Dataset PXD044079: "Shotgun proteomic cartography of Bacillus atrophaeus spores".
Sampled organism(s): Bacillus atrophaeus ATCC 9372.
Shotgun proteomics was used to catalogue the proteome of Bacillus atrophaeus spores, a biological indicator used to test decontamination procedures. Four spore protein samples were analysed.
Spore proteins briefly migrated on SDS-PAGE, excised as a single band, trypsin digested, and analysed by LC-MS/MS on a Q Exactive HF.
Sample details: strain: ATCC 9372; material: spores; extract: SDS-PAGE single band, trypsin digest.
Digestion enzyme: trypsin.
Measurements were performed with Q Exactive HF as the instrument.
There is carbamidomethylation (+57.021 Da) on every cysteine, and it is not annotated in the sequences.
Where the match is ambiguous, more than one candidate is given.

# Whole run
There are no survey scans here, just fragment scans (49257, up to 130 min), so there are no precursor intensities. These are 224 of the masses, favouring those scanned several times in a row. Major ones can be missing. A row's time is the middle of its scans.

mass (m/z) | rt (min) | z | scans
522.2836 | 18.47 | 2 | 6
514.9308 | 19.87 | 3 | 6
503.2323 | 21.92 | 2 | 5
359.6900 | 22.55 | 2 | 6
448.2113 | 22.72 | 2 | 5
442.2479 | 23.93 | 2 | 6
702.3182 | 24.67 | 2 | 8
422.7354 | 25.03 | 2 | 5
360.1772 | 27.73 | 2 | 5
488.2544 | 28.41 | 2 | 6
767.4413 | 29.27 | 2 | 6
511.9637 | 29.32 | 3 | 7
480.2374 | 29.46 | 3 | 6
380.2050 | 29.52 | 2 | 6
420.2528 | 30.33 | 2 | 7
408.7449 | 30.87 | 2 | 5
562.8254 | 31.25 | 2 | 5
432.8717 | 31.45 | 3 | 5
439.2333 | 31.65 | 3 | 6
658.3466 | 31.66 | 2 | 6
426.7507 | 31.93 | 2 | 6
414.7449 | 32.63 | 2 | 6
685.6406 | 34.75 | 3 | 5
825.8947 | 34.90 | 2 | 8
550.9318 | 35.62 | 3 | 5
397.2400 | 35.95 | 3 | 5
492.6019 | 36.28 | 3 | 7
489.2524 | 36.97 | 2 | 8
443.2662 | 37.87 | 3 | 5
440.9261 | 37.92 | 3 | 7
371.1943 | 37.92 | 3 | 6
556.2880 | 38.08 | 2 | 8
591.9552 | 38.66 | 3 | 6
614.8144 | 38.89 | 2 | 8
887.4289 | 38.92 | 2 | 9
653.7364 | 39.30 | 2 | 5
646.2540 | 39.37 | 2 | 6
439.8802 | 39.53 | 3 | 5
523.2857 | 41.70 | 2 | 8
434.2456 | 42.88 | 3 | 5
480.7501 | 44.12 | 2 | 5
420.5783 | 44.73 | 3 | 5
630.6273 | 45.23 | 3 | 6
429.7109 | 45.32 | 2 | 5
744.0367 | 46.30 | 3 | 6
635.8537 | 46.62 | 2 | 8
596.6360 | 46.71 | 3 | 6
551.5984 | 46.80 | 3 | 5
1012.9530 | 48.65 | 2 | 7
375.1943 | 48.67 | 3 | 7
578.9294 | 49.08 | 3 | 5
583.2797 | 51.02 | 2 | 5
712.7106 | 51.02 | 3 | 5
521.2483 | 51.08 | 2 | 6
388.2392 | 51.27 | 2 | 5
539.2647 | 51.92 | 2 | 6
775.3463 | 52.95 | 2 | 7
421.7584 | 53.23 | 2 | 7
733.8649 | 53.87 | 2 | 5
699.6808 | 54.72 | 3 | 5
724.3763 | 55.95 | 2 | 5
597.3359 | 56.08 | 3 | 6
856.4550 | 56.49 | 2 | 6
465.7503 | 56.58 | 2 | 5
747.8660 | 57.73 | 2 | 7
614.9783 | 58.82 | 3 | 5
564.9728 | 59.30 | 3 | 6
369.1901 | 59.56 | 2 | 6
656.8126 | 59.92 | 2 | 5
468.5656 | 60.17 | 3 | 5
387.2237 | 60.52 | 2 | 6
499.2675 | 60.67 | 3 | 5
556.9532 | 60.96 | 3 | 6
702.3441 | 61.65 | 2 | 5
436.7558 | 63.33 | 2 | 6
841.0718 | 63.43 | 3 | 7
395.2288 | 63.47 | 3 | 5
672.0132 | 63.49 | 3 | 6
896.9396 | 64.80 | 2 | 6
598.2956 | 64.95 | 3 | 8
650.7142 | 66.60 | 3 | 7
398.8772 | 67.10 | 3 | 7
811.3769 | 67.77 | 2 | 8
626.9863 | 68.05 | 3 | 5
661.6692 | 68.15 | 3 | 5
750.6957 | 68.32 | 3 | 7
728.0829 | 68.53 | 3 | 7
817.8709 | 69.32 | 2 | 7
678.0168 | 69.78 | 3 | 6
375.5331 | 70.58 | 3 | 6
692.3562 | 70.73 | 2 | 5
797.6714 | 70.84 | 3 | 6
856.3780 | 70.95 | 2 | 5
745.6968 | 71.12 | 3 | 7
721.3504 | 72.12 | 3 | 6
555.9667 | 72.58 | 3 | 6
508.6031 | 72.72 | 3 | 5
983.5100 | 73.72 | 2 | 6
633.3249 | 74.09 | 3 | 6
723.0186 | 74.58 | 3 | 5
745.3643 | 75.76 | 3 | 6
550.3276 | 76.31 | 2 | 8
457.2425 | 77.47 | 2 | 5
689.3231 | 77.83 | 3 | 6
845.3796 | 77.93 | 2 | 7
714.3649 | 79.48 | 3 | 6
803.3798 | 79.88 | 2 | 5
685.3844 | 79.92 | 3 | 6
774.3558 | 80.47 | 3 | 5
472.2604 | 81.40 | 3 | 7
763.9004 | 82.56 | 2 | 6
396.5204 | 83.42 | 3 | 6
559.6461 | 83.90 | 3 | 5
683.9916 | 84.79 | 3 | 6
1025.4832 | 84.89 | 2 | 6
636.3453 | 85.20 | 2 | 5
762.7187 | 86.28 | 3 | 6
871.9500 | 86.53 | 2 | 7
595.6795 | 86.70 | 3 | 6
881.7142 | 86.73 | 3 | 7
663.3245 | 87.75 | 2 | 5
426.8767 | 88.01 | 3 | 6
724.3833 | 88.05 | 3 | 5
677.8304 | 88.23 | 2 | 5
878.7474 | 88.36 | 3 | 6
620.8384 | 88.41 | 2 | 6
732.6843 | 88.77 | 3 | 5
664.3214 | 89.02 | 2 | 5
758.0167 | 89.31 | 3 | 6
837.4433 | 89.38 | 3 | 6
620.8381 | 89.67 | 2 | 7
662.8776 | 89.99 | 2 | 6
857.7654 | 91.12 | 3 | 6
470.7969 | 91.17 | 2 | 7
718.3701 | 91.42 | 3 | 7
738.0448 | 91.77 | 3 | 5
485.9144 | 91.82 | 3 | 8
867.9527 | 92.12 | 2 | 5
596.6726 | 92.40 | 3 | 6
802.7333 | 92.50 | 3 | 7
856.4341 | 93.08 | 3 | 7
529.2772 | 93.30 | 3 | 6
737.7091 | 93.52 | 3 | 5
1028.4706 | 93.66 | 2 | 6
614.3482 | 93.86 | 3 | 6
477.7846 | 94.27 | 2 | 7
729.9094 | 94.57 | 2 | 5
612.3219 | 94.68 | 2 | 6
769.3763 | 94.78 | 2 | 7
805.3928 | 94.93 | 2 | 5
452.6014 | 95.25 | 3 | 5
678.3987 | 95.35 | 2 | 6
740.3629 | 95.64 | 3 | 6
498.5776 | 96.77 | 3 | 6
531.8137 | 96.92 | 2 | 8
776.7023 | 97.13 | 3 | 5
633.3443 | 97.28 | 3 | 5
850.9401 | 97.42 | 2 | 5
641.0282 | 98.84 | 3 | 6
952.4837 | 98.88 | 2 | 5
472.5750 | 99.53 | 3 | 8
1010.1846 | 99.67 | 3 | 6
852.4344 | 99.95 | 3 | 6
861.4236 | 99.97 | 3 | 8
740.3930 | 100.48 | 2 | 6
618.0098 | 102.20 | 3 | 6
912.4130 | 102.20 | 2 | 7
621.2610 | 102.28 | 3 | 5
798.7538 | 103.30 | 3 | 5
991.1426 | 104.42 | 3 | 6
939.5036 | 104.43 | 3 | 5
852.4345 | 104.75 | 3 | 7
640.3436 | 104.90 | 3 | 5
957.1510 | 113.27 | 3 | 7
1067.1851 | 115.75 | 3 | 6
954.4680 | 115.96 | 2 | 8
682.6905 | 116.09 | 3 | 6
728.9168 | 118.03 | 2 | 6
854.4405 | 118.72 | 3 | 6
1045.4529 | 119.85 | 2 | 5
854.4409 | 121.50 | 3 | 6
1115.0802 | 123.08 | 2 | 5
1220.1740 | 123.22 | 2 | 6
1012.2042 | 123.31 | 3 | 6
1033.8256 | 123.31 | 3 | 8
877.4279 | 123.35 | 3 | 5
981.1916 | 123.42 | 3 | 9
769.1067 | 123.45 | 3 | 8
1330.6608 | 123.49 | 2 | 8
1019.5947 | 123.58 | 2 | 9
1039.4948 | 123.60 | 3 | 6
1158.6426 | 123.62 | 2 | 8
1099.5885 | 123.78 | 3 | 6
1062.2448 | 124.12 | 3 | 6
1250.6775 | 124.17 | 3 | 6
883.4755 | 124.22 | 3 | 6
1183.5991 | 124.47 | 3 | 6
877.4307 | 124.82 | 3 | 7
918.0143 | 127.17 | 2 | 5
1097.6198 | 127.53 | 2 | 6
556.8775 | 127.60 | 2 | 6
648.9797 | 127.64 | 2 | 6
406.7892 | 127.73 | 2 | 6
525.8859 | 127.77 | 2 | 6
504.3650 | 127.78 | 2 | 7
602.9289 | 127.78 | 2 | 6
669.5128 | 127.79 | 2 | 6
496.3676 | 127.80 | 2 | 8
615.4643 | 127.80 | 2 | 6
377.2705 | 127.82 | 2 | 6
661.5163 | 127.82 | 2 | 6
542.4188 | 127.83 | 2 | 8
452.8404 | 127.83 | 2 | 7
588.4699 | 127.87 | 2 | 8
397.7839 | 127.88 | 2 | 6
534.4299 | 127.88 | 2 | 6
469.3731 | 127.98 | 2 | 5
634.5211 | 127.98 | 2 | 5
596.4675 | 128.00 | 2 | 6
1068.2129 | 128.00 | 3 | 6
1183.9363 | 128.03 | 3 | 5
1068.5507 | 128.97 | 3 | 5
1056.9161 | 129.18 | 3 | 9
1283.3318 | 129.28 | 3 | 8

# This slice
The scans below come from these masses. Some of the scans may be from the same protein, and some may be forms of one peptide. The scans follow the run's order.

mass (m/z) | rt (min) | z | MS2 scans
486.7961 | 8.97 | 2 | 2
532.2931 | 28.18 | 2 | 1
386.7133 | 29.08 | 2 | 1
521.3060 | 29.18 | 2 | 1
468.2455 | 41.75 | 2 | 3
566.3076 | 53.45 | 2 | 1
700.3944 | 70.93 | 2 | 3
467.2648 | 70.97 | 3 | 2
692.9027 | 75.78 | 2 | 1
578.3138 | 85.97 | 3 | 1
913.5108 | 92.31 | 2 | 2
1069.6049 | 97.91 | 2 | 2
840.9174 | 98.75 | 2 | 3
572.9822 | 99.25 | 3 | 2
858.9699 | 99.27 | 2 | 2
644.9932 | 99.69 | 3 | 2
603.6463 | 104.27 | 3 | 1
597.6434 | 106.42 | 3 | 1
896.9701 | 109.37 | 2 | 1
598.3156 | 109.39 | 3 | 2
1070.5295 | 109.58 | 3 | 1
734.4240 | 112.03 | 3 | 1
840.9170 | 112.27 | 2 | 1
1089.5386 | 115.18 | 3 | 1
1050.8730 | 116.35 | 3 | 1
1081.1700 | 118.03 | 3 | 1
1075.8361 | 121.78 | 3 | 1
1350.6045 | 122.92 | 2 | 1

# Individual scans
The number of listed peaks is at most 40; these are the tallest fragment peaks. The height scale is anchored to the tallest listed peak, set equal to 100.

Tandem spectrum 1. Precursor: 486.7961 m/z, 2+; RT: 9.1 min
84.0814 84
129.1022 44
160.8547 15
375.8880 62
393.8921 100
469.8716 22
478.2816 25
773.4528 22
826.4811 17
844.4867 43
Rank 1: KAVLREEK
Estimated confidence: very likely
Annotation:
84.0814 84 K-NH3 immonium
129.1022 44 y1-H2O
160.8547 15 unknown
375.8880 62 unknown
393.8921 100 unknown
469.8716 22 unknown
478.2816 25 p-NH3 2+
773.4528 22 y6
826.4811 17 b7
844.4867 43 y7

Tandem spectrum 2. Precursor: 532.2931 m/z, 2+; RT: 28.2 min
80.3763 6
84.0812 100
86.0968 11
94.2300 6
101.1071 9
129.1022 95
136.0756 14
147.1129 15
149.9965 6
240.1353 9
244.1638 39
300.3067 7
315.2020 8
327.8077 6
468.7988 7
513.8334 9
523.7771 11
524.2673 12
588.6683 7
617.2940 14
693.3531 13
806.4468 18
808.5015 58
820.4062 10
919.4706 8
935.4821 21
Rank 1: KELSQYAPK
Estimated confidence: near certain
Annotation:
80.3763 6 unknown
84.0812 100 K-NH3 immonium
86.0968 11 L/I immonium
94.2300 6 unknown
101.1071 9 a1
129.1022 95 y1-H2O
136.0756 14 Y immonium
147.1129 15 y1
149.9965 6 unknown
240.1353 9 b2-H2O
244.1638 39 y2
300.3067 7 unknown
315.2020 8 y3
327.8077 6 unknown
468.7988 7 unknown
513.8334 9 unknown
523.7771 11 p-NH3 2+
524.2673 12 unknown
588.6683 7 unknown
617.2940 14 unknown
693.3531 13 y6
806.4468 18 y7
808.5015 58 unknown
820.4062 10 b7
919.4706 8 unknown
935.4821 21 y8

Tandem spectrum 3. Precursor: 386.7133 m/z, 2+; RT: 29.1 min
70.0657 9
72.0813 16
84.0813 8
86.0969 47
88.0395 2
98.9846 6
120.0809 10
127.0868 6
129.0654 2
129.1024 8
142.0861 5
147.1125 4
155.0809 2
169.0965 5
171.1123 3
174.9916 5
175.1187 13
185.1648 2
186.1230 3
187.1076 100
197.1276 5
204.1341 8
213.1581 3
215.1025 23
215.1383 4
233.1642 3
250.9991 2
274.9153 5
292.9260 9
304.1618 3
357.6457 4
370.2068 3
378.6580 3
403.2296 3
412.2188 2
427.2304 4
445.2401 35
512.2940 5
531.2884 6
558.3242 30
Rank 1: DVIGPSGK
Estimated confidence: near certain
Annotation:
70.0657 9 P immonium
72.0813 16 V immonium
84.0813 8 K-NH3 immonium
86.0969 47 L/I immonium
88.0395 2 a1
98.9846 6 unknown
120.0809 10 unknown
127.0868 6 int GP-CO
129.0654 2 unknown
129.1024 8 y1-H2O
142.0861 5 unknown
147.1125 4 y1
155.0809 2 int GP
169.0965 5 unknown
171.1123 3 int IG
174.9916 5 unknown
175.1187 13 unknown
185.1648 2 int VI-CO
186.1230 3 y2-H2O
187.1076 100 a2
197.1276 5 unknown
204.1341 8 y2
213.1581 3 int VI
215.1025 23 b2
215.1383 4 unknown
233.1642 3 unknown
250.9991 2 unknown
274.9153 5 unknown
292.9260 9 unknown
304.1618 3 unknown
357.6457 4 unknown
370.2068 3 y4-H2O
378.6580 3 unknown
403.2296 3 unknown
412.2188 2 unknown
427.2304 4 y5-H2O
445.2401 35 y5
512.2940 5 unknown
531.2884 6 unknown
558.3242 30 y6

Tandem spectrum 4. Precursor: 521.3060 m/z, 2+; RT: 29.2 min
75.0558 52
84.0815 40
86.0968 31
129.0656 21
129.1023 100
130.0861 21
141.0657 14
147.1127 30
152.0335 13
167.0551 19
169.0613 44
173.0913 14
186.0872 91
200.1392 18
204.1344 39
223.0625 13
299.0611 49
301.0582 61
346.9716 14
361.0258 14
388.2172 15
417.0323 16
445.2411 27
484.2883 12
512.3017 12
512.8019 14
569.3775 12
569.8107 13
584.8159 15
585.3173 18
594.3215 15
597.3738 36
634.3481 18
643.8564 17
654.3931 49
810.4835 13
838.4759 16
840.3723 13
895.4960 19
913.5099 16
Against scan 3, this peptide measures about 269.19 Da heavier. Recurring here: scan 3's y1, y2 and y5. Moved by the same mass: that scan's b2 to 484.2883 (b4 here).
Rank 1: IRDVIGPSGK
Estimated confidence: near certain
Annotation:
75.0558 52 unknown
84.0815 40 K-NH3 immonium
86.0968 31 L/I immonium
129.0656 21 unknown
129.1023 100 y1-H2O
130.0861 21 y1-NH3
141.0657 14 unknown
147.1127 30 y1
152.0335 13 unknown
167.0551 19 unknown
169.0613 44 unknown
173.0913 14 unknown
186.0872 91 unknown
200.1392 18 unknown
204.1344 39 y2
223.0625 13 unknown
299.0611 49 unknown
301.0582 61 unknown
346.9716 14 unknown
361.0258 14 unknown
388.2172 15 y4
417.0323 16 unknown
445.2411 27 y5
484.2883 12 b4
512.3017 12 p-H2O 2+
512.8019 14 p-H2O 2+ iso1
569.3775 12 a5
569.8107 13 unknown
584.8159 15 unknown
585.3173 18 unknown
594.3215 15 unknown
597.3738 36 b5
634.3481 18 unknown
643.8564 17 unknown
654.3931 49 b6
810.4835 13 a8
838.4759 16 b8
840.3723 13 unknown
895.4960 19 b9
913.5099 16 unknown

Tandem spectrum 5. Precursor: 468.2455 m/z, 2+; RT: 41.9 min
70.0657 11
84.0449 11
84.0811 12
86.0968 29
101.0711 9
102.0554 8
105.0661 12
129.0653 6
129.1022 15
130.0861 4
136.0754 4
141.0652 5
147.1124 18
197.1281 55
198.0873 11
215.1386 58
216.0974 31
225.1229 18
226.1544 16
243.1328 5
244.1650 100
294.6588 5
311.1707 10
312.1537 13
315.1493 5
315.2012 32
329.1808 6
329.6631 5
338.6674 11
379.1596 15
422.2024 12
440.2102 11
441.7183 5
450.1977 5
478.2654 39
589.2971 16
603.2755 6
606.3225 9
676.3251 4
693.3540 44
Against scan 2, this peptide measures about 128.10 Da lighter. Shared peaks include scan 2's y1, y2, y3 and y6.
Rank 1: ELSQYAPK
Estimated confidence: near certain
Annotation:
70.0657 11 P immonium
84.0449 11 E-H2O immonium
84.0811 12 K-NH3 immonium
86.0968 29 L/I immonium
101.0711 9 Q immonium
102.0554 8 a1
105.0661 12 unknown
129.0653 6 unknown
129.1022 15 y1-H2O
130.0861 4 y1-NH3
136.0754 4 Y immonium
141.0652 5 unknown
147.1124 18 y1
197.1281 55 unknown
198.0873 11 int SQ-H2O
215.1386 58 a2
216.0974 31 int SQ
225.1229 18 b2-H2O
226.1544 16 y2-H2O
243.1328 5 b2
244.1650 100 y2
294.6588 5 unknown
311.1707 10 int LSQ-H2O
312.1537 13 b3-H2O
315.1493 5 unknown
315.2012 32 y3
329.1808 6 int LSQ
329.6631 5 unknown
338.6674 11 y6-NH3 2+
379.1596 15 int SQY
422.2024 12 unknown
440.2102 11 b4-H2O
441.7183 5 unknown
450.1977 5 int SQYA
478.2654 39 y4
589.2971 16 y5-NH3
603.2755 6 b5-H2O
606.3225 9 y5
676.3251 4 y6-NH3
693.3540 44 y6

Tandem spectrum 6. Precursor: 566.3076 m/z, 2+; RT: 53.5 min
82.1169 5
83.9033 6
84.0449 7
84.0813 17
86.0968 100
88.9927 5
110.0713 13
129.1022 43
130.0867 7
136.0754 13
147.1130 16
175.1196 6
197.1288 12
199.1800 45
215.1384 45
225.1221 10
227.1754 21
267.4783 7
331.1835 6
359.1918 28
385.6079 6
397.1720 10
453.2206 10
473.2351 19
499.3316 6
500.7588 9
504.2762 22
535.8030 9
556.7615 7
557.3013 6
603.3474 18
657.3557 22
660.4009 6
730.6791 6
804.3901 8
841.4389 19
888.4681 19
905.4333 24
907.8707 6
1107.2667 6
Rank 1: ILTM[+15.9949]AINPDK
Estimated confidence: near certain
Annotation:
82.1169 5 unknown
83.9033 6 unknown
84.0449 7 unknown
84.0813 17 K-NH3 immonium
86.0968 100 L/I immonium
88.9927 5 unknown
110.0713 13 unknown
129.1022 43 y1-H2O
130.0867 7 y1-NH3
136.0754 13 unknown
147.1130 16 y1
175.1196 6 unknown
197.1288 12 int LT-H2O
199.1800 45 a2
215.1384 45 int LT
225.1221 10 unknown
227.1754 21 b2
267.4783 7 unknown
331.1835 6 unknown
359.1918 28 y3
385.6079 6 unknown
397.1720 10 unknown
453.2206 10 y8 2+
473.2351 19 y4
499.3316 6 unknown
500.7588 9 y9-H2O 2+
504.2762 22 unknown
535.8030 9 unknown
556.7615 7 unknown
557.3013 6 p-H2O 2+
603.3474 18 unknown
657.3557 22 y6
660.4009 6 unknown
730.6791 6 unknown
804.3901 8 y7
841.4389 19 y8-CH4SO
888.4681 19 unknown
905.4333 24 y8
907.8707 6 unknown
1107.2667 6 unknown

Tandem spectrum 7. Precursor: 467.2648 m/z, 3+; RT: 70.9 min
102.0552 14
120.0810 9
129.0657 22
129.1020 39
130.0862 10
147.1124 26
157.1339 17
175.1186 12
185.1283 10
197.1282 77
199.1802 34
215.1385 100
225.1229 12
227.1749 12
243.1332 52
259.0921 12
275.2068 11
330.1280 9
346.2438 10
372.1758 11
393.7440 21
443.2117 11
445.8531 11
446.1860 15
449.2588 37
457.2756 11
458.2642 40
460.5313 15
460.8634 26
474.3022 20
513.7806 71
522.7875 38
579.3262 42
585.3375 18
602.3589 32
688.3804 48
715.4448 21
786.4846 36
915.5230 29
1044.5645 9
Rank 1: EILEEALQQAKK
Estimated confidence: near certain
Annotation:
102.0552 14 a1
120.0810 9 unknown
129.0657 22 unknown
129.1020 39 y1-H2O
130.0862 10 y1-NH3
147.1124 26 y1
157.1339 17 int AL-CO
175.1186 12 unknown
185.1283 10 int AL
197.1282 77 unknown
199.1802 34 int IL-CO
215.1385 100 a2
225.1229 12 b2-H2O
227.1749 12 int IL
243.1332 52 b2
259.0921 12 int EE
275.2068 11 y2
330.1280 9 int EEA
346.2438 10 y3
372.1758 11 int LEE
393.7440 21 y7 2+
443.2117 11 int LEEA
445.8531 11 unknown
446.1860 15 unknown
449.2588 37 y8-H2O 2+
457.2756 11 y4-NH3
458.2642 40 y8 2+
460.5313 15 unknown
460.8634 26 unknown
474.3022 20 y4
513.7806 71 y9-H2O 2+
522.7875 38 y9 2+
579.3262 42 y10 2+
585.3375 18 y5-NH3
602.3589 32 y5
688.3804 48 unknown
715.4448 21 y6
786.4846 36 y7
915.5230 29 y8
1044.5645 9 y9

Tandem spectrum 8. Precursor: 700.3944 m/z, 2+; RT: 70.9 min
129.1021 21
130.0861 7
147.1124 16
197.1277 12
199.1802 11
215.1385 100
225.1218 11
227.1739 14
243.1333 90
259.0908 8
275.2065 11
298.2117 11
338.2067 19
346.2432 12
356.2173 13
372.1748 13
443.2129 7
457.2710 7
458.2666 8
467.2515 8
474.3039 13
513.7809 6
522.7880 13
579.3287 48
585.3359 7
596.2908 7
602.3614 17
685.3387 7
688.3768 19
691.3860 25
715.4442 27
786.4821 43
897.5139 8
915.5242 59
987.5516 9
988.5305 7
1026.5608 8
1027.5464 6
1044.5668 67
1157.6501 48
Same neutral mass as scan 7, at another charge and at about the same time. Recurring here: scan 7's y5, y6, y7, y8, y8 2+, y9, y9 2+ and y10 2+.
Rank 1: EILEEALQQAKK
Estimated confidence: near certain
Annotation:
129.1021 21 y1-H2O
130.0861 7 y1-NH3
147.1124 16 y1
197.1277 12 unknown
199.1802 11 int IL-CO
215.1385 100 a2
225.1218 11 b2-H2O
227.1739 14 int IL
243.1333 90 b2
259.0908 8 int EE
275.2065 11 y2
298.2117 11 unknown
338.2067 19 b3-H2O
346.2432 12 y3
356.2173 13 b3
372.1748 13 int LEE
443.2129 7 int LEEA
457.2710 7 y4-NH3
458.2666 8 y8 2+
467.2515 8 b4-H2O
474.3039 13 y4
513.7809 6 y9-H2O 2+
522.7880 13 y9 2+
579.3287 48 y10 2+
585.3359 7 y5-NH3
596.2908 7 b5-H2O
602.3614 17 y5
685.3387 7 b6
688.3768 19 unknown
691.3860 25 p-H2O 2+
715.4442 27 y6
786.4821 43 y7
897.5139 8 y8-H2O
915.5242 59 y8
987.5516 9 unknown
988.5305 7 unknown
1026.5608 8 y9-H2O
1027.5464 6 y9-NH3
1044.5668 67 y9
1157.6501 48 y10

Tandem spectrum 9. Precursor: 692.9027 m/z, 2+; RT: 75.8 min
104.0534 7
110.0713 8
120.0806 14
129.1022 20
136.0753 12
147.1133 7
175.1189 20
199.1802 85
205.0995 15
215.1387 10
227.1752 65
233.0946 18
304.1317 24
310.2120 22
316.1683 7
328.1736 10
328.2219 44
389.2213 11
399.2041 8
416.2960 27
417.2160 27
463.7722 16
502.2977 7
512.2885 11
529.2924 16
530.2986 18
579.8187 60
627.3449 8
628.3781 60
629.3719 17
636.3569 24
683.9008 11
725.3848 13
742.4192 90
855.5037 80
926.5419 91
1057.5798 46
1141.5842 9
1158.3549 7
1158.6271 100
Against scan 6, the neutral mass is about 253.19 Da heavier. Shared peaks include that scan's b2. Shifted by that mass, divided by the ion's charge: scan 6's y7 to 1057.5798 (y9 here), y8 to 1158.6271 (y10 here), y8 2+ to 579.8187 (y10 2+ here).
Rank 1: ILTMAINPDKIR
Estimated confidence: near certain
Annotation:
104.0534 7 M immonium
110.0713 8 unknown
120.0806 14 unknown
129.1022 20 unknown
136.0753 12 unknown
147.1133 7 unknown
175.1189 20 y1
199.1802 85 a2
205.0995 15 int TM-CO
215.1387 10 int LT
227.1752 65 b2
233.0946 18 int TM
304.1317 24 int TMA
310.2120 22 b3-H2O
316.1683 7 int MAI
328.1736 10 unknown
328.2219 44 b3
389.2213 11 unknown
399.2041 8 unknown
416.2960 27 y3
417.2160 27 int LTMA
463.7722 16 y8 2+
502.2977 7 unknown
512.2885 11 b5-H2O
529.2924 16 y9 2+
530.2986 18 b5
579.8187 60 y10 2+
627.3449 8 unknown
628.3781 60 y5
629.3719 17 unknown
636.3569 24 y11 2+
683.9008 11 p-H2O 2+
725.3848 13 y6-NH3
742.4192 90 y6
855.5037 80 y7
926.5419 91 y8
1057.5798 46 y9
1141.5842 9 unknown
1158.3549 7 unknown
1158.6271 100 y10

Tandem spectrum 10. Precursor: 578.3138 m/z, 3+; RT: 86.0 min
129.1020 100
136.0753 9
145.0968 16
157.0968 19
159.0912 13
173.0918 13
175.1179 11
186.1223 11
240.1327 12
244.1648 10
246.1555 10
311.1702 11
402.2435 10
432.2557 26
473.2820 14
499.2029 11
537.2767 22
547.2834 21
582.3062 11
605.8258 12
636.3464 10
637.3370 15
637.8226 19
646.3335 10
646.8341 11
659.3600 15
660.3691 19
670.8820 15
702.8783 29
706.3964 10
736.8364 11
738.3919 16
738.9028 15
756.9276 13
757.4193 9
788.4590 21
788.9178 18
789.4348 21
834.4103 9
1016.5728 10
Rank 1: GVTALQM[+15.9949]DIKIDGLSR
Estimated confidence: near certain
Annotation:
129.1020 100 a2
136.0753 9 unknown
145.0968 16 int TA-CO
157.0968 19 b2
159.0912 13 unknown
173.0918 13 int TA
175.1179 11 y1
186.1223 11 unknown
240.1327 12 b3-H2O
244.1648 10 unknown
246.1555 10 unknown
311.1702 11 b4-H2O
402.2435 10 unknown
432.2557 26 y4
473.2820 14 unknown
499.2029 11 unknown
537.2767 22 b10 2+
547.2834 21 y5
582.3062 11 y10 2+
605.8258 12 unknown
636.3464 10 unknown
637.3370 15 y11-H2O 2+
637.8226 19 y11-NH3 2+
646.3335 10 y11 2+
646.8341 11 y11 2+ iso1
659.3600 15 unknown
660.3691 19 y6
670.8820 15 y12-CH4SO 2+
702.8783 29 y12 2+
706.3964 10 y13-CH4SO 2+
736.8364 11 unknown
738.3919 16 y13 2+
738.9028 15 unknown
756.9276 13 unknown
757.4193 9 unknown
788.4590 21 y7
788.9178 18 y14 2+
789.4348 21 unknown
834.4103 9 unknown
1016.5728 10 y9

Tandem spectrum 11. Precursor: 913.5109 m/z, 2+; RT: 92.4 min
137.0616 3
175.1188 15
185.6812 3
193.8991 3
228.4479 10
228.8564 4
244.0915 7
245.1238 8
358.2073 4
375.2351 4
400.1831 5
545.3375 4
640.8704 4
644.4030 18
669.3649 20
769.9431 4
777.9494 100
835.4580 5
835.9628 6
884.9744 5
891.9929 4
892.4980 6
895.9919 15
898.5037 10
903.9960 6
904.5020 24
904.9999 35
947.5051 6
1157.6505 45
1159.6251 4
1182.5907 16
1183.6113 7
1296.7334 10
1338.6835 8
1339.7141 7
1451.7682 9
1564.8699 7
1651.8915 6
Rank 1: GVDQIRPLSSEVGILSR
Estimated confidence: near certain
Annotation:
137.0616 3 unknown
175.1188 15 y1
185.6812 3 unknown
193.8991 3 unknown
228.4479 10 unknown
228.8564 4 unknown
244.0915 7 int DQ
245.1238 8 y2-NH3
358.2073 4 y3-NH3
375.2351 4 y3
400.1831 5 b4
545.3375 4 y5
640.8704 4 unknown
644.4030 18 y6
669.3649 20 b6
769.9431 4 unknown
777.9494 100 y14 2+
835.4580 5 y15 2+
835.9628 6 y15 2+ iso1
884.9744 5 unknown
891.9929 4 unknown
892.4980 6 unknown
895.9919 15 unknown
898.5037 10 unknown
903.9960 6 unknown
904.5020 24 p-H2O 2+
904.9999 35 p-NH3 2+
947.5051 6 y9
1157.6505 45 y11
1159.6251 4 unknown
1182.5907 16 b11
1183.6113 7 unknown
1296.7334 10 y12-NH3
1338.6835 8 b13
1339.7141 7 unknown
1451.7682 9 b14
1564.8699 7 b15
1651.8915 6 b16

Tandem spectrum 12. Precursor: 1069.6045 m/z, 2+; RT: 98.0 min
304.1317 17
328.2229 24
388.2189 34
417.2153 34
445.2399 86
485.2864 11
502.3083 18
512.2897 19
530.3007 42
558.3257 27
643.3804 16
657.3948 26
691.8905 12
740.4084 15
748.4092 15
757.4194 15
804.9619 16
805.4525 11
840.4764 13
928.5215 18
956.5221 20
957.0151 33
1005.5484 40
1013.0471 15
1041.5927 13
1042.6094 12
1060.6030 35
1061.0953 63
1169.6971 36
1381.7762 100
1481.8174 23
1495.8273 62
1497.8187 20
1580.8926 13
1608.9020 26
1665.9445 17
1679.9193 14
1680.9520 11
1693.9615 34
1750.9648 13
Against scan 9, the neutral mass is about 753.40 Da heavier. Shared peaks include that scan's b3 and b5. Moved by the same mass: that scan's y1 to 928.5215 (y9 here), y3 to 1169.6971 (y11 here), y5 to 1381.7762 (y13 here), y6 to 1495.8273 (y14 here), y7 to 1608.9020 (y15 here).
Rank 1: ILTMAINPDKIRDVIGPSGK
Estimated confidence: near certain
Annotation:
304.1317 17 int TMA
328.2229 24 b3
388.2189 34 y4
417.2153 34 int LTMA
445.2399 86 y5
485.2864 11 unknown
502.3083 18 a5
512.2897 19 b5-H2O
530.3007 42 b5
558.3257 27 y6
643.3804 16 b6
657.3948 26 y7
691.8905 12 unknown
740.4084 15 b7-NH3
748.4092 15 y14 2+
757.4194 15 b7
804.9619 16 y15 2+
805.4525 11 unknown
840.4764 13 y16 2+
928.5215 18 y9
956.5221 20 y18 2+
957.0151 33 unknown
1005.5484 40 unknown
1013.0471 15 y19 2+
1041.5927 13 y10
1042.6094 12 unknown
1060.6030 35 p-H2O 2+
1061.0953 63 p-NH3 2+
1169.6971 36 y11
1381.7762 100 y13
1481.8174 23 b13
1495.8273 62 y14
1497.8187 20 unknown
1580.8926 13 b14
1608.9020 26 y15
1665.9445 17 unknown
1679.9193 14 y16
1680.9520 11 unknown
1693.9615 34 b15
1750.9648 13 b16

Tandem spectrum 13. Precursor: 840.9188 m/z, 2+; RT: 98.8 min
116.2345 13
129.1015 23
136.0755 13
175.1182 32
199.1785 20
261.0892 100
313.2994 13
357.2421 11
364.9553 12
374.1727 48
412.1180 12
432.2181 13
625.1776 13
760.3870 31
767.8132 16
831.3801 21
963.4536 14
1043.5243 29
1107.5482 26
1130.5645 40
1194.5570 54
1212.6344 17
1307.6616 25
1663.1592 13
Rank 1: MEILSSM[+15.9949]LNTLGEAR
Estimated confidence: near certain
Annotation:
116.2345 13 unknown
129.1015 23 unknown
136.0755 13 unknown
175.1182 32 y1
199.1785 20 unknown
261.0892 100 b2
313.2994 13 unknown
357.2421 11 unknown
364.9553 12 unknown
374.1727 48 b3
412.1180 12 unknown
432.2181 13 y4
625.1776 13 unknown
760.3870 31 y7
767.8132 16 unknown
831.3801 21 unknown
963.4536 14 unknown
1043.5243 29 unknown
1107.5482 26 y10
1130.5645 40 unknown
1194.5570 54 y11
1212.6344 17 unknown
1307.6616 25 y12
1663.1592 13 unknown

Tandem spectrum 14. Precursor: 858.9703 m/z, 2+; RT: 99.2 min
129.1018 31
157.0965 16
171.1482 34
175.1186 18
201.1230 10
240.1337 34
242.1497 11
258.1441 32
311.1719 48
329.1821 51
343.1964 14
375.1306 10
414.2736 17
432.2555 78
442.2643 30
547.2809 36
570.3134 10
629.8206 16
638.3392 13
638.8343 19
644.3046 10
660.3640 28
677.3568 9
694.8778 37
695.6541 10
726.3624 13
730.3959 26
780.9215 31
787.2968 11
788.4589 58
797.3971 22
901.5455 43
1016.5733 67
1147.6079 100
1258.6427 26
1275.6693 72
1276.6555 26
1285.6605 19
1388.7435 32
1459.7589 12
Against scan 10, the neutral mass is about 15.99 Da lighter. Shared peaks include scan 10's b2, y1, y4, y5, y6, y7 and y9. Shifted by that mass, divided by the ion's charge: that scan's y11 2+ to 638.3392, y12 2+ to 694.8778, y13 2+ to 730.3959, y14 2+ to 780.9215.
Rank 1: GVTALQMDIKIDGLSR
Estimated confidence: near certain
Annotation:
129.1018 31 a2
157.0965 16 b2
171.1482 34 unknown
175.1186 18 y1
201.1230 10 int VT
240.1337 34 b3-H2O
242.1497 11 int LQ
258.1441 32 b3
311.1719 48 b4-H2O
329.1821 51 b4
343.1964 14 unknown
375.1306 10 int QMD
414.2736 17 unknown
432.2555 78 y4
442.2643 30 b5
547.2809 36 y5
570.3134 10 unknown
629.8206 16 y11-NH3 2+
638.3392 13 y11 2+
638.8343 19 unknown
644.3046 10 unknown
660.3640 28 y6
677.3568 9 unknown
694.8778 37 y12 2+
695.6541 10 unknown
726.3624 13 unknown
730.3959 26 y13 2+
780.9215 31 y14 2+
787.2968 11 unknown
788.4589 58 y7
797.3971 22 unknown
901.5455 43 y8
1016.5733 67 y9
1147.6079 100 y10
1258.6427 26 y11-NH3
1275.6693 72 y11
1276.6555 26 unknown
1285.6605 19 unknown
1388.7435 32 y12
1459.7589 12 unknown

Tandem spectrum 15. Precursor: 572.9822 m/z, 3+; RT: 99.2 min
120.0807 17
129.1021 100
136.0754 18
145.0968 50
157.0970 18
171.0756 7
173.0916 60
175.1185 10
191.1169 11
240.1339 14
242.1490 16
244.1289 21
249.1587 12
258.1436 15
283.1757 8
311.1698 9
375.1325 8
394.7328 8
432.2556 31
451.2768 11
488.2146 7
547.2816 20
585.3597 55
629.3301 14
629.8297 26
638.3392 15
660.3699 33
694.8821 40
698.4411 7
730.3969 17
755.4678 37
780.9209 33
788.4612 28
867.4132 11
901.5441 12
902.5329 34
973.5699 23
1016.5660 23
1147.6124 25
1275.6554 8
Same neutral mass as scan 14, at another charge and at about the same time. The peaks in common include that scan's y8, y9, y10, y11, y11 2+, y12 2+, y13 2+ and y14 2+.
Rank 1: GVTALQMDIKIDGLSR
Estimated confidence: near certain
Annotation:
120.0807 17 unknown
129.1021 100 a2
136.0754 18 unknown
145.0968 50 unknown
157.0970 18 b2
171.0756 7 unknown
173.0916 60 unknown
175.1185 10 y1
191.1169 11 unknown
240.1339 14 b3-H2O
242.1490 16 int LQ
244.1289 21 unknown
249.1587 12 unknown
258.1436 15 b3
283.1757 8 unknown
311.1698 9 b4-H2O
375.1325 8 int QMD
394.7328 8 y7 2+
432.2556 31 y4
451.2768 11 y8 2+
488.2146 7 int LQMD
547.2816 20 y5
585.3597 55 unknown
629.3301 14 y11-H2O 2+
629.8297 26 y11-NH3 2+
638.3392 15 y11 2+
660.3699 33 y6
694.8821 40 y12 2+
698.4411 7 unknown
730.3969 17 y13 2+
755.4678 37 unknown
780.9209 33 y14 2+
788.4612 28 y7
867.4132 11 unknown
901.5441 12 y8
902.5329 34 unknown
973.5699 23 unknown
1016.5660 23 y9
1147.6124 25 y10
1275.6554 8 y11
Probable co-eluting peptide: TAAFGIPLVEK [z=2] - b2 173.0916, b3 244.1289, y5 585.3597, y6 698.4411, y7 755.4678, y8 902.5329, y9 973.5699

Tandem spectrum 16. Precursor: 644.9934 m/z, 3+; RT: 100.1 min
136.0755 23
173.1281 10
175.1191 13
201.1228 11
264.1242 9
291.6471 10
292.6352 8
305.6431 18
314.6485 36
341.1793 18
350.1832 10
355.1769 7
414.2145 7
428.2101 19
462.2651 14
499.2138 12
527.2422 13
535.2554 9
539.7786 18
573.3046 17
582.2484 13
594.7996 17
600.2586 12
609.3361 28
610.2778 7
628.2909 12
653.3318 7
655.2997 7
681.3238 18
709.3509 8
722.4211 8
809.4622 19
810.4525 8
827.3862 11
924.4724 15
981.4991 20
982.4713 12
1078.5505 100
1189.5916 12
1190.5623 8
Rank 1: LQAEGIDGELYIAGDGVGR
Estimated confidence: toss-up
Annotation:
136.0755 23 Y immonium
173.1281 10 unknown
175.1191 13 y1
201.1228 11 unknown
264.1242 9 unknown
291.6471 10 unknown
292.6352 8 unknown
305.6431 18 unknown
314.6485 36 unknown
341.1793 18 unknown
350.1832 10 unknown
355.1769 7 unknown
414.2145 7 unknown
428.2101 19 unknown
462.2651 14 unknown
499.2138 12 unknown
527.2422 13 unknown
535.2554 9 unknown
539.7786 18 unknown
573.3046 17 unknown
582.2484 13 unknown
594.7996 17 y12-H2O 2+
600.2586 12 unknown
609.3361 28 unknown
610.2778 7 unknown
628.2909 12 unknown
653.3318 7 unknown
655.2997 7 unknown
681.3238 18 unknown
709.3509 8 b7-H2O
722.4211 8 unknown
809.4622 19 unknown
810.4525 8 unknown
827.3862 11 unknown
924.4724 15 unknown
981.4991 20 unknown
982.4713 12 unknown
1078.5505 100 unknown
1189.5916 12 b11
1190.5623 8 unknown

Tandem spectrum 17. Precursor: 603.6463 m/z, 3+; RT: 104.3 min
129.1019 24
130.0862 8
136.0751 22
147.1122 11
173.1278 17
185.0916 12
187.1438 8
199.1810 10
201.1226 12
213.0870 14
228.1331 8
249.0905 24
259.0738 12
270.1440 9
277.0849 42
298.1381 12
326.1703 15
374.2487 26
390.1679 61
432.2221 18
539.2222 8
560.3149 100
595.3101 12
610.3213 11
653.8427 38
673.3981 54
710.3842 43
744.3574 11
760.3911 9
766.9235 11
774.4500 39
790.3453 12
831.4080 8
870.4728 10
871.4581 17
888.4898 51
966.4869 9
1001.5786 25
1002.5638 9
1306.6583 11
Rank 1: M[+15.9949]EILSSMLNTLGEARK
Estimated confidence: near certain
Annotation:
129.1019 24 y1-H2O
130.0862 8 y1-NH3
136.0751 22 unknown
147.1122 11 y1
173.1278 17 int LS-CO
185.0916 12 unknown
187.1438 8 unknown
199.1810 10 unknown
201.1226 12 int LS
213.0870 14 b2-CH4SO
228.1331 8 int LN
249.0905 24 a2
259.0738 12 b2-H2O
270.1440 9 unknown
277.0849 42 b2
298.1381 12 unknown
326.1703 15 b3-CH4SO
374.2487 26 y3
390.1679 61 b3
432.2221 18 unknown
539.2222 8 unknown
560.3149 100 y5
595.3101 12 unknown
610.3213 11 y11 2+
653.8427 38 y12 2+
673.3981 54 y6
710.3842 43 y13 2+
744.3574 11 b7-CH4SO
760.3911 9 unknown
766.9235 11 y14 2+
774.4500 39 y7
790.3453 12 b7-H2O
831.4080 8 unknown
870.4728 10 y8-H2O
871.4581 17 y8-NH3
888.4898 51 y8
966.4869 9 unknown
1001.5786 25 y9
1002.5638 9 unknown
1306.6583 11 b12

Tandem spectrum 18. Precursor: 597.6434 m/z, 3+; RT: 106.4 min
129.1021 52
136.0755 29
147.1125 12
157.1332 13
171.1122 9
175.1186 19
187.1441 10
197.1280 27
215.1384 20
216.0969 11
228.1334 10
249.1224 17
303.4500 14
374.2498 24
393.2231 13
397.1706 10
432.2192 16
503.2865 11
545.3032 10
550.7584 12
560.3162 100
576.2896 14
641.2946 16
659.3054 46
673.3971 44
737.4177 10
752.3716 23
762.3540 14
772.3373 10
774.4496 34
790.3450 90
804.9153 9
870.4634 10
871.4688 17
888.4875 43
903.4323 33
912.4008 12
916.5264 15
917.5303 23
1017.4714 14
Rank 1: M[+15.9949]E[-18.0106]ILSSMLNTLGEARK
Estimated confidence: long shot
Next best: M[+15.9949]EILS[-18.0106]SMLNTLGEARK, long shot; M[+15.9949]EILSS[-18.0106]MLNTLGEARK, long shot
Too few site-determining ions to place the modification firmly.
Annotation for the first candidate:
129.1021 52 y1-H2O
136.0755 29 unknown
147.1125 12 y1
157.1332 13 unknown
171.1122 9 int LG
175.1186 19 unknown
187.1441 10 int TL-CO
197.1280 27 int TL-H2O
215.1384 20 int TL
216.0969 11 int NT
228.1334 10 int LN
249.1224 17 unknown
303.4500 14 unknown
374.2498 24 y3
393.2231 13 unknown
397.1706 10 unknown
432.2192 16 unknown
503.2865 11 unknown
545.3032 10 unknown
550.7584 12 unknown
560.3162 100 y5
576.2896 14 unknown
641.2946 16 b6-H2O
659.3054 46 b6
673.3971 44 y6
737.4177 10 unknown
752.3716 23 unknown
762.3540 14 a7
772.3373 10 b7-H2O
774.4496 34 y7
790.3450 90 b7
804.9153 9 unknown
870.4634 10 unknown
871.4688 17 y8-NH3
888.4875 43 y8
903.4323 33 b8
912.4008 12 unknown
916.5264 15 unknown
917.5303 23 unknown
1017.4714 14 b9

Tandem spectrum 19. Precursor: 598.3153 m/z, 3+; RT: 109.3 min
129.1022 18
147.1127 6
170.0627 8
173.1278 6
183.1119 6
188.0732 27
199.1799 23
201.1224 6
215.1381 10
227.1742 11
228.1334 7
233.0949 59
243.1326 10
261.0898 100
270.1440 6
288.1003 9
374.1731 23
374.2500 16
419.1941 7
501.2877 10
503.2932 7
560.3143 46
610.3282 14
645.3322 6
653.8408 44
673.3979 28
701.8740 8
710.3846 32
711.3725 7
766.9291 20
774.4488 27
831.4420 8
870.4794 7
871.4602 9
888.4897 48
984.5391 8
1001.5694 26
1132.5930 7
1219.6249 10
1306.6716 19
Compared with scan 17, this peptide measures about 15.99 Da lighter. The peaks in common include that scan's y6, y7, y8, y9, y11 2+, y12 2+, y13 2+ and y14 2+. Moved by the same mass: that scan's b2 to 261.0898, b3 to 374.1731.
Rank 1: MEILSSMLNTLGEARK
Estimated confidence: near certain
Annotation:
129.1022 18 y1-H2O
147.1127 6 y1
170.0627 8 unknown
173.1278 6 int LS-CO
183.1119 6 int LS-H2O
188.0732 27 unknown
199.1799 23 int IL-CO
201.1224 6 int LS
215.1381 10 int TL
227.1742 11 int IL
228.1334 7 int LN
233.0949 59 a2
243.1326 10 int EI
261.0898 100 b2
270.1440 6 unknown
288.1003 9 unknown
374.1731 23 b3
374.2500 16 y3
419.1941 7 int LSSM
501.2877 10 y9 2+
503.2932 7 y4
560.3143 46 y5
610.3282 14 y11 2+
645.3322 6 y12-NH3 2+
653.8408 44 y12 2+
673.3979 28 y6
701.8740 8 y13-NH3 2+
710.3846 32 y13 2+
711.3725 7 unknown
766.9291 20 y14 2+
774.4488 27 y7
831.4420 8 y15 2+
870.4794 7 y8-H2O
871.4602 9 y8-NH3
888.4897 48 y8
984.5391 8 y9-NH3
1001.5694 26 y9
1132.5930 7 unknown
1219.6249 10 unknown
1306.6716 19 y12

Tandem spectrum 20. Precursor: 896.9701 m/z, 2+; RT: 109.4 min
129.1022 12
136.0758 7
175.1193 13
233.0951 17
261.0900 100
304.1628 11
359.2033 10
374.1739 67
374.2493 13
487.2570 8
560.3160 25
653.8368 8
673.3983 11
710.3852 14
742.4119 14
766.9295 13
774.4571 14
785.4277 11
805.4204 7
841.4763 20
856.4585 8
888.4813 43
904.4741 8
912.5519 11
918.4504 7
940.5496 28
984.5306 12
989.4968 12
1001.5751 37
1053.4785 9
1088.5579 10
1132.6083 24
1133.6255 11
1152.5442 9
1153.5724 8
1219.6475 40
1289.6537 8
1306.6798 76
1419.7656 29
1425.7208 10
Same neutral mass as scan 19, at another charge and at about the same time. Shared peaks include scan 19's y6, y7, y8, y9, y12, y12 2+, y13 2+ and y14 2+.
Rank 1: MEILSSMLNTLGEARK
Estimated confidence: near certain
Annotation:
129.1022 12 y1-H2O
136.0758 7 unknown
175.1193 13 unknown
233.0951 17 a2
261.0900 100 b2
304.1628 11 unknown
359.2033 10 unknown
374.1739 67 b3
374.2493 13 y3
487.2570 8 b4
560.3160 25 y5
653.8368 8 y12 2+
673.3983 11 y6
710.3852 14 y13 2+
742.4119 14 unknown
766.9295 13 y14 2+
774.4571 14 y7
785.4277 11 unknown
805.4204 7 unknown
841.4763 20 unknown
856.4585 8 unknown
888.4813 43 y8
904.4741 8 unknown
912.5519 11 unknown
918.4504 7 unknown
940.5496 28 unknown
984.5306 12 unknown
989.4968 12 unknown
1001.5751 37 y9
1053.4785 9 unknown
1088.5579 10 unknown
1132.6083 24 y10
1133.6255 11 unknown
1152.5442 9 unknown
1153.5724 8 unknown
1219.6475 40 y11
1289.6537 8 y12-NH3
1306.6798 76 y12
1419.7656 29 y13
1425.7208 10 unknown

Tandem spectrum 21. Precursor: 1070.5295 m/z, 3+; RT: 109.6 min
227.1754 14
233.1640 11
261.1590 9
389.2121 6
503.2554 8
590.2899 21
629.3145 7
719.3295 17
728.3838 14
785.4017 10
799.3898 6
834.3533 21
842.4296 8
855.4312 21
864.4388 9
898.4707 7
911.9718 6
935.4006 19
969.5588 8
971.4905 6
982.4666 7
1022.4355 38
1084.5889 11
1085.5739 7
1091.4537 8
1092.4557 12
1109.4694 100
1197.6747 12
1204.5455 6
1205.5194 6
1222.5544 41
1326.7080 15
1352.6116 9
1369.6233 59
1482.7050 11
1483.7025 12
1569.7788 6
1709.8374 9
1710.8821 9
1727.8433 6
Rank 1: IIEDTGVKIDIEQDGTIFISSTDESNNQK
Estimated confidence: near certain
Annotation:
227.1754 14 b2
233.1640 11 int IF-CO
261.1590 9 int IF
389.2121 6 y3
503.2554 8 y4
590.2899 21 y5
629.3145 7 b6
719.3295 17 y6
728.3838 14 b7
785.4017 10 b14 2+
799.3898 6 unknown
834.3533 21 y7
842.4296 8 unknown
855.4312 21 b16-H2O 2+
864.4388 9 b16 2+
898.4707 7 unknown
911.9718 6 b17-H2O 2+
935.4006 19 y8
969.5588 8 b9
971.4905 6 unknown
982.4666 7 unknown
1022.4355 38 y9
1084.5889 11 b10
1085.5739 7 b20-H2O 2+
1091.4537 8 y10-H2O
1092.4557 12 y10-NH3
1109.4694 100 y10
1197.6747 12 b11
1204.5455 6 y11-H2O
1205.5194 6 y11-NH3
1222.5544 41 y11
1326.7080 15 b12
1352.6116 9 y12-NH3
1369.6233 59 y12
1482.7050 11 y13
1483.7025 12 y27-NH3 2+
1569.7788 6 b14
1709.8374 9 b16-H2O
1710.8821 9 unknown
1727.8433 6 b16

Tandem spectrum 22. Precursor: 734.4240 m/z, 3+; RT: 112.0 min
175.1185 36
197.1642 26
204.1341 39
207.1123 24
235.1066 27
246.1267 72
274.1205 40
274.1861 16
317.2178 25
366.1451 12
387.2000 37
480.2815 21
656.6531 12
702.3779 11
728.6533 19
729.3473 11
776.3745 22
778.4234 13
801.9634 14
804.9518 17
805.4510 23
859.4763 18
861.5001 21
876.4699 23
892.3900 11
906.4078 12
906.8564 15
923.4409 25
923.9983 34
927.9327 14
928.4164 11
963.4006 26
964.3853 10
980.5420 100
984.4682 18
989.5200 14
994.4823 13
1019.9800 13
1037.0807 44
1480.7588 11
Rank 1: KIIEDLVREVEVGQLYLGK
Estimated confidence: near certain
Annotation:
175.1185 36 unknown
197.1642 26 unknown
204.1341 39 y2
207.1123 24 unknown
235.1066 27 unknown
246.1267 72 unknown
274.1205 40 unknown
274.1861 16 unknown
317.2178 25 y3
366.1451 12 unknown
387.2000 37 unknown
480.2815 21 y4
656.6531 12 unknown
702.3779 11 unknown
728.6533 19 unknown
729.3473 11 unknown
776.3745 22 unknown
778.4234 13 unknown
801.9634 14 y14 2+
804.9518 17 b14 2+
805.4510 23 b14 2+ iso1
859.4763 18 y15 2+
861.5001 21 b15 2+
876.4699 23 unknown
892.3900 11 unknown
906.4078 12 unknown
906.8564 15 unknown
923.4409 25 unknown
923.9983 34 y16 2+
927.9327 14 unknown
928.4164 11 unknown
963.4006 26 unknown
964.3853 10 unknown
980.5420 100 y17 2+
984.4682 18 unknown
989.5200 14 unknown
994.4823 13 unknown
1019.9800 13 unknown
1037.0807 44 y18 2+
1480.7588 11 unknown

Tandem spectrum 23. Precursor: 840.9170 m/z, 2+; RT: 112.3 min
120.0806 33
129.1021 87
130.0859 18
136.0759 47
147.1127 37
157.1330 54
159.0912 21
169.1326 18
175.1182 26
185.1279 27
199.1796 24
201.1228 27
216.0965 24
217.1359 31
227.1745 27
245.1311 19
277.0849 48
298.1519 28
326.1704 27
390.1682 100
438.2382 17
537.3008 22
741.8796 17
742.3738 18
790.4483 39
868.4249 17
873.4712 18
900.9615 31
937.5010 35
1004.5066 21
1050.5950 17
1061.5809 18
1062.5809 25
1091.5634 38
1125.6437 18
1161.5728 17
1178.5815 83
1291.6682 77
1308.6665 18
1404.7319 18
Against scan 17, this peptide measures about 128.10 Da lighter. The peaks in common include that scan's b2 and b3. Shifted by that mass: that scan's y9 to 873.4712 (y8 here).
Rank 1: M[+15.9949]EILSSMLNTLGEAR
Estimated confidence: near certain
Annotation:
120.0806 33 unknown
129.1021 87 unknown
130.0859 18 unknown
136.0759 47 unknown
147.1127 37 unknown
157.1330 54 unknown
159.0912 21 unknown
169.1326 18 unknown
175.1182 26 y1
185.1279 27 unknown
199.1796 24 unknown
201.1228 27 unknown
216.0965 24 unknown
217.1359 31 unknown
227.1745 27 unknown
245.1311 19 unknown
277.0849 48 b2
298.1519 28 unknown
326.1704 27 b3-CH4SO
390.1682 100 b3
438.2382 17 unknown
537.3008 22 unknown
741.8796 17 unknown
742.3738 18 y7-H2O
790.4483 39 unknown
868.4249 17 unknown
873.4712 18 y8
900.9615 31 unknown
937.5010 35 unknown
1004.5066 21 y9
1050.5950 17 unknown
1061.5809 18 unknown
1062.5809 25 unknown
1091.5634 38 y10
1125.6437 18 unknown
1161.5728 17 y11-NH3
1178.5815 83 y11
1291.6682 77 y12
1308.6665 18 unknown
1404.7319 18 y13

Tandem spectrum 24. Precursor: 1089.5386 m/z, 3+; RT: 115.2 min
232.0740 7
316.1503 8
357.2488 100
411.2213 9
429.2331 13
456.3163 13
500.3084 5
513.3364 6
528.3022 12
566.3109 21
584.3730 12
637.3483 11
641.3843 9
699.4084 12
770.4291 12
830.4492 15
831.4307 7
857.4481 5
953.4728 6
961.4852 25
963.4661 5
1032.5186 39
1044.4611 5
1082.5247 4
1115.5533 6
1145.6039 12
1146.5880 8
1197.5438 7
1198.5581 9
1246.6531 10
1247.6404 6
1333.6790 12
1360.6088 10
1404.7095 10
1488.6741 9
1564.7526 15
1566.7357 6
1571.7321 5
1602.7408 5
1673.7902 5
Rank 1: LVSEVLESNGSTSQASICASTLAMMDAGVPIK
Estimated confidence: near certain
Annotation:
232.0740 7 int CA
316.1503 8 int VSE
357.2488 100 y3
411.2213 9 b4-H2O
429.2331 13 b4
456.3163 13 y4
500.3084 5 a5
513.3364 6 y5
528.3022 12 b5
566.3109 21 unknown
584.3730 12 y6
637.3483 11 unknown
641.3843 9 b6
699.4084 12 y7
770.4291 12 b7
830.4492 15 y8
831.4307 7 unknown
857.4481 5 b8
953.4728 6 unknown
961.4852 25 y9
963.4661 5 unknown
1032.5186 39 y10
1044.4611 5 unknown
1082.5247 4 unknown
1115.5533 6 b11
1145.6039 12 y11
1146.5880 8 unknown
1197.5438 7 unknown
1198.5581 9 unknown
1246.6531 10 y12
1247.6404 6 unknown
1333.6790 12 y13
1360.6088 10 unknown
1404.7095 10 y14
1488.6741 9 unknown
1564.7526 15 y15
1566.7357 6 unknown
1571.7321 5 b16-H2O
1602.7408 5 unknown
1673.7902 5 unknown

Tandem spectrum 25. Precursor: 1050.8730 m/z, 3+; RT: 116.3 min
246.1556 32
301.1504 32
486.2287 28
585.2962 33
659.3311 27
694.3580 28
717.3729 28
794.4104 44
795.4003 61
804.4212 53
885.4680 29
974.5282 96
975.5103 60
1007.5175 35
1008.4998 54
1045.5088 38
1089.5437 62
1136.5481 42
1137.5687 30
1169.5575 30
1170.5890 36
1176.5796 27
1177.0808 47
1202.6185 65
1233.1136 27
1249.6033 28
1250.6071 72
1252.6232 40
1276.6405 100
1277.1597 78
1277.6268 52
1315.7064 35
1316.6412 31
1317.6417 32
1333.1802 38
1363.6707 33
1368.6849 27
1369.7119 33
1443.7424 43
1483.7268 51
Rank 1: GQTQALSICTLGALGDVQILDGLGVEESKR and a sodium ion in place of a proton (+21.982 Da), position not fixed by the fragments
Estimated confidence: toss-up
Annotation:
246.1556 32 unknown
301.1504 32 unknown
486.2287 28 b5
585.2962 33 unknown
659.3311 27 unknown
694.3580 28 unknown
717.3729 28 unknown
794.4104 44 unknown
795.4003 61 unknown
804.4212 53 y7
885.4680 29 unknown
974.5282 96 y9
975.5103 60 unknown
1007.5175 35 unknown
1008.4998 54 unknown
1045.5088 38 unknown
1089.5437 62 y10
1136.5481 42 unknown
1137.5687 30 unknown
1169.5575 30 unknown
1170.5890 36 unknown
1176.5796 27 y22 2+
1177.0808 47 y22 2+ iso1
1202.6185 65 y11
1233.1136 27 y23 2+
1249.6033 28 unknown
1250.6071 72 unknown
1252.6232 40 unknown
1276.6405 100 y24 2+
1277.1597 78 unknown
1277.6268 52 unknown
1315.7064 35 y12
1316.6412 31 unknown
1317.6417 32 unknown
1333.1802 38 y25 2+
1363.6707 33 unknown
1368.6849 27 y26 2+
1369.7119 33 unknown
1443.7424 43 y13
1483.7268 51 unknown

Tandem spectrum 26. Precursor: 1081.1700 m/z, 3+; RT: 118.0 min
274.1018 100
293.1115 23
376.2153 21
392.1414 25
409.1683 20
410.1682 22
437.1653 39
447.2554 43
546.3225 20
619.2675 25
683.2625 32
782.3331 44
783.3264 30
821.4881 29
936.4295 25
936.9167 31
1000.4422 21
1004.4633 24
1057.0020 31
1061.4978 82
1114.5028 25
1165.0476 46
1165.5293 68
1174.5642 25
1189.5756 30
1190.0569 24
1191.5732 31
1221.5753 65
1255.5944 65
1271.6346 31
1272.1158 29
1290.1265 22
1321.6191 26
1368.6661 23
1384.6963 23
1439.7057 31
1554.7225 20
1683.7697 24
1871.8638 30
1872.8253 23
Rank 1: SGEYYTVLTDIQGMEDALGDM[+15.9949]DFKVAGTAK
Estimated confidence: near certain
Annotation:
274.1018 100 b3
293.1115 23 int EY
376.2153 21 y4
392.1414 25 unknown
409.1683 20 a4
410.1682 22 unknown
437.1653 39 b4
447.2554 43 y5
546.3225 20 y6
619.2675 25 unknown
683.2625 32 b6-H2O
782.3331 44 b7-H2O
783.3264 30 unknown
821.4881 29 y8
936.4295 25 y18 2+
936.9167 31 unknown
1000.4422 21 y19 2+
1004.4633 24 unknown
1057.0020 31 y20 2+
1061.4978 82 unknown
1114.5028 25 y21 2+
1165.0476 46 y22 2+
1165.5293 68 unknown
1174.5642 25 unknown
1189.5756 30 y23-CH4SO 2+
1190.0569 24 unknown
1191.5732 31 unknown
1221.5753 65 y23 2+
1255.5944 65 y12
1271.6346 31 unknown
1272.1158 29 unknown
1290.1265 22 unknown
1321.6191 26 y25 2+
1368.6661 23 y13
1384.6963 23 unknown
1439.7057 31 y14
1554.7225 20 y15
1683.7697 24 y16
1871.8638 30 y18
1872.8253 23 unknown

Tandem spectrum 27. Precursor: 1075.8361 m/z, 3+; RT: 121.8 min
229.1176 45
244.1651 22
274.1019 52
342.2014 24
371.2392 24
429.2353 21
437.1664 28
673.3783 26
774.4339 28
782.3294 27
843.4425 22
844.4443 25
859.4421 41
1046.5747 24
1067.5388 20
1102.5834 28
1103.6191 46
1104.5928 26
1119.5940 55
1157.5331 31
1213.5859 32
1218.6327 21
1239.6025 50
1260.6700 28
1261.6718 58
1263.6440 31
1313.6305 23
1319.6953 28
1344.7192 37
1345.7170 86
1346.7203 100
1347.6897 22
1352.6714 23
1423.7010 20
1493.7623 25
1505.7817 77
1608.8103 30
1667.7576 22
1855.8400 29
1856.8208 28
Against scan 26, the neutral mass is about 16.00 Da lighter. The peaks in common include that scan's b3 and b4. Shifted by that mass: that scan's y12 to 1239.6025, y13 to 1352.6714, y14 to 1423.7010, y16 to 1667.7576, y18 to 1855.8400.
Rank 1: SGEYYTVLTDIQGMEDALGDMDFKVAGTAK
Estimated confidence: very likely
Annotation:
229.1176 45 unknown
244.1651 22 unknown
274.1019 52 b3
342.2014 24 unknown
371.2392 24 unknown
429.2353 21 y5-H2O
437.1664 28 b4
673.3783 26 unknown
774.4339 28 unknown
782.3294 27 b7-H2O
843.4425 22 unknown
844.4443 25 unknown
859.4421 41 unknown
1046.5747 24 unknown
1067.5388 20 y10
1102.5834 28 unknown
1103.6191 46 unknown
1104.5928 26 unknown
1119.5940 55 unknown
1157.5331 31 unknown
1213.5859 32 y23 2+
1218.6327 21 unknown
1239.6025 50 y12
1260.6700 28 unknown
1261.6718 58 unknown
1263.6440 31 unknown
1313.6305 23 y25 2+
1319.6953 28 unknown
1344.7192 37 unknown
1345.7170 86 unknown
1346.7203 100 unknown
1347.6897 22 unknown
1352.6714 23 y13
1423.7010 20 y14
1493.7623 25 unknown
1505.7817 77 unknown
1608.8103 30 unknown
1667.7576 22 y16
1855.8400 29 y18
1856.8208 28 b17-NH3
Probable co-eluting peptide: EIVEQFGEDQLDAFVAGIGTGGTITGAGEVLK [z=3] - b3 342.2014, y7 673.3783, y8 774.4339, y14 1260.6700

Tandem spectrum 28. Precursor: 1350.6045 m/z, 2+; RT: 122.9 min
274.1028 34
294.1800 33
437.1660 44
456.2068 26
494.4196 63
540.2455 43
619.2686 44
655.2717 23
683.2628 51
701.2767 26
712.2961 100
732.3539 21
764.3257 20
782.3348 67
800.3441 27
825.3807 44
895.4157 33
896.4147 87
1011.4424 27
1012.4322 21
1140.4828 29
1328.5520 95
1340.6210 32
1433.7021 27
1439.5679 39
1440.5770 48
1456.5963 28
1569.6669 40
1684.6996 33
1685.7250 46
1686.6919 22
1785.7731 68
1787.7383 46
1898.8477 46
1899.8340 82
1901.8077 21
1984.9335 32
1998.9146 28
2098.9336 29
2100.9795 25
Rank 1: SGEYYTVLTDIQGMEDALGDMDFK selected as M+2
Estimated confidence: near certain
Annotation:
274.1028 34 b3
294.1800 33 y2
437.1660 44 b4
456.2068 26 unknown
494.4196 63 unknown
540.2455 43 y4
619.2686 44 unknown
655.2717 23 y5
683.2628 51 b6-H2O
701.2767 26 b6
712.2961 100 y6
732.3539 21 unknown
764.3257 20 unknown
782.3348 67 b7-H2O
800.3441 27 b7
825.3807 44 y7
895.4157 33 b8-H2O
896.4147 87 y8
1011.4424 27 y9
1012.4322 21 unknown
1140.4828 29 y10
1328.5520 95 y12
1340.6210 32 unknown
1433.7021 27 unknown
1439.5679 39 y13-NH3
1440.5770 48 y13-NH3 iso1
1456.5963 28 y13
1569.6669 40 unknown
1684.6996 33 y15
1685.7250 46 unknown
1686.6919 22 unknown
1785.7731 68 y16
1787.7383 46 unknown
1898.8477 46 y17
1899.8340 82 unknown
1901.8077 21 unknown
1984.9335 32 unknown
1998.9146 28 unknown
2098.9336 29 unknown
2100.9795 25 unknown

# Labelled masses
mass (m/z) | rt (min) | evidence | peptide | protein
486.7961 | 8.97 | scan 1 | KAVLREEK | pnp
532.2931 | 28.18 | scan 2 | KELSQYAPK | pnp
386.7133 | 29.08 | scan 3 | DVIGPSGK | pnp
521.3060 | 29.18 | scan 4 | IRDVIGPSGK | pnp
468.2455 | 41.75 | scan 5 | ELSQYAPK | pnp
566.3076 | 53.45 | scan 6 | ILTM[+15.9949]AINPDK | pnp
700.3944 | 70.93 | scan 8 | EILEEALQQAKK | pnp
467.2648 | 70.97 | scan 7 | EILEEALQQAKK | pnp
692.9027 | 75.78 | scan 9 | ILTMAINPDKIR | pnp
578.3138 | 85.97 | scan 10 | GVTALQM[+15.9949]DIKIDGLSR | pnp
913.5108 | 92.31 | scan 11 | GVDQIRPLSSEVGILSR | pnp
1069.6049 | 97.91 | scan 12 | ILTMAINPDKIRDVIGPSGK | pnp
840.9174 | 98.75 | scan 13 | MEILSSM[+15.9949]LNTLGEAR | pnp
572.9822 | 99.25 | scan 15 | GVTALQMDIKIDGLSR | pnp
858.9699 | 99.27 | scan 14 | GVTALQMDIKIDGLSR | pnp
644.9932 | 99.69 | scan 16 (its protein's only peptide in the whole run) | LQAEGIDGELYIAGDGVGR (uncertain) | Surfactin synthetase (A0ABM5M427), if the peptide is right (rests on one peptide)
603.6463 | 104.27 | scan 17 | M[+15.9949]EILSSMLNTLGEARK | pnp
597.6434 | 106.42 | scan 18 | M[+15.9949]E[-18.0106]ILSSMLNTLGEARK (site uncertain) | pnp
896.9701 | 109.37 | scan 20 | MEILSSMLNTLGEARK | pnp
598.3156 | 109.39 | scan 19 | MEILSSMLNTLGEARK | pnp
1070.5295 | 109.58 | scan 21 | IIEDTGVKIDIEQDGTIFISSTDESNNQK | pnp
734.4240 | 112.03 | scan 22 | KIIEDLVREVEVGQLYLGK | pnp
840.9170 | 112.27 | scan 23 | M[+15.9949]EILSSMLNTLGEAR | pnp
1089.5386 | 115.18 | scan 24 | LVSEVLESNGSTSQASICASTLAMMDAGVPIK | pnp
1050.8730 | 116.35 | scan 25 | GQTQALSICTLGALGDVQILDGLGVEESKR, carrying a sodium ion in place of a proton (+21.982 Da) at an undetermined site (only a guess) | pnp, if the peptide is right
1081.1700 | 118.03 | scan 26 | SGEYYTVLTDIQGMEDALGDM[+15.9949]DFKVAGTAK | pnp
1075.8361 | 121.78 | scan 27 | SGEYYTVLTDIQGMEDALGDMDFKVAGTAK | pnp
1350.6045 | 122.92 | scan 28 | SGEYYTVLTDIQGMEDALGDMDFK selected as M+2 | pnp

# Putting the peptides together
- Scans 1, 2, 3, 4, 5, 6, 7, 8, 9, 10, 11, 12, 13, 14, 15, 17, 18, 19, 20, 21, 22, 23, 24, 26, 27 and 28: 18 peptides of Polyribonucleotide nucleotidyltransferase (pnp, A0ABM5LWP3). These scans cover residues 321-337, 428-459, 472-529, 532-575, 580-608, 611-629 and 691-698 of its 705 residues. Scan 25 may belong here too.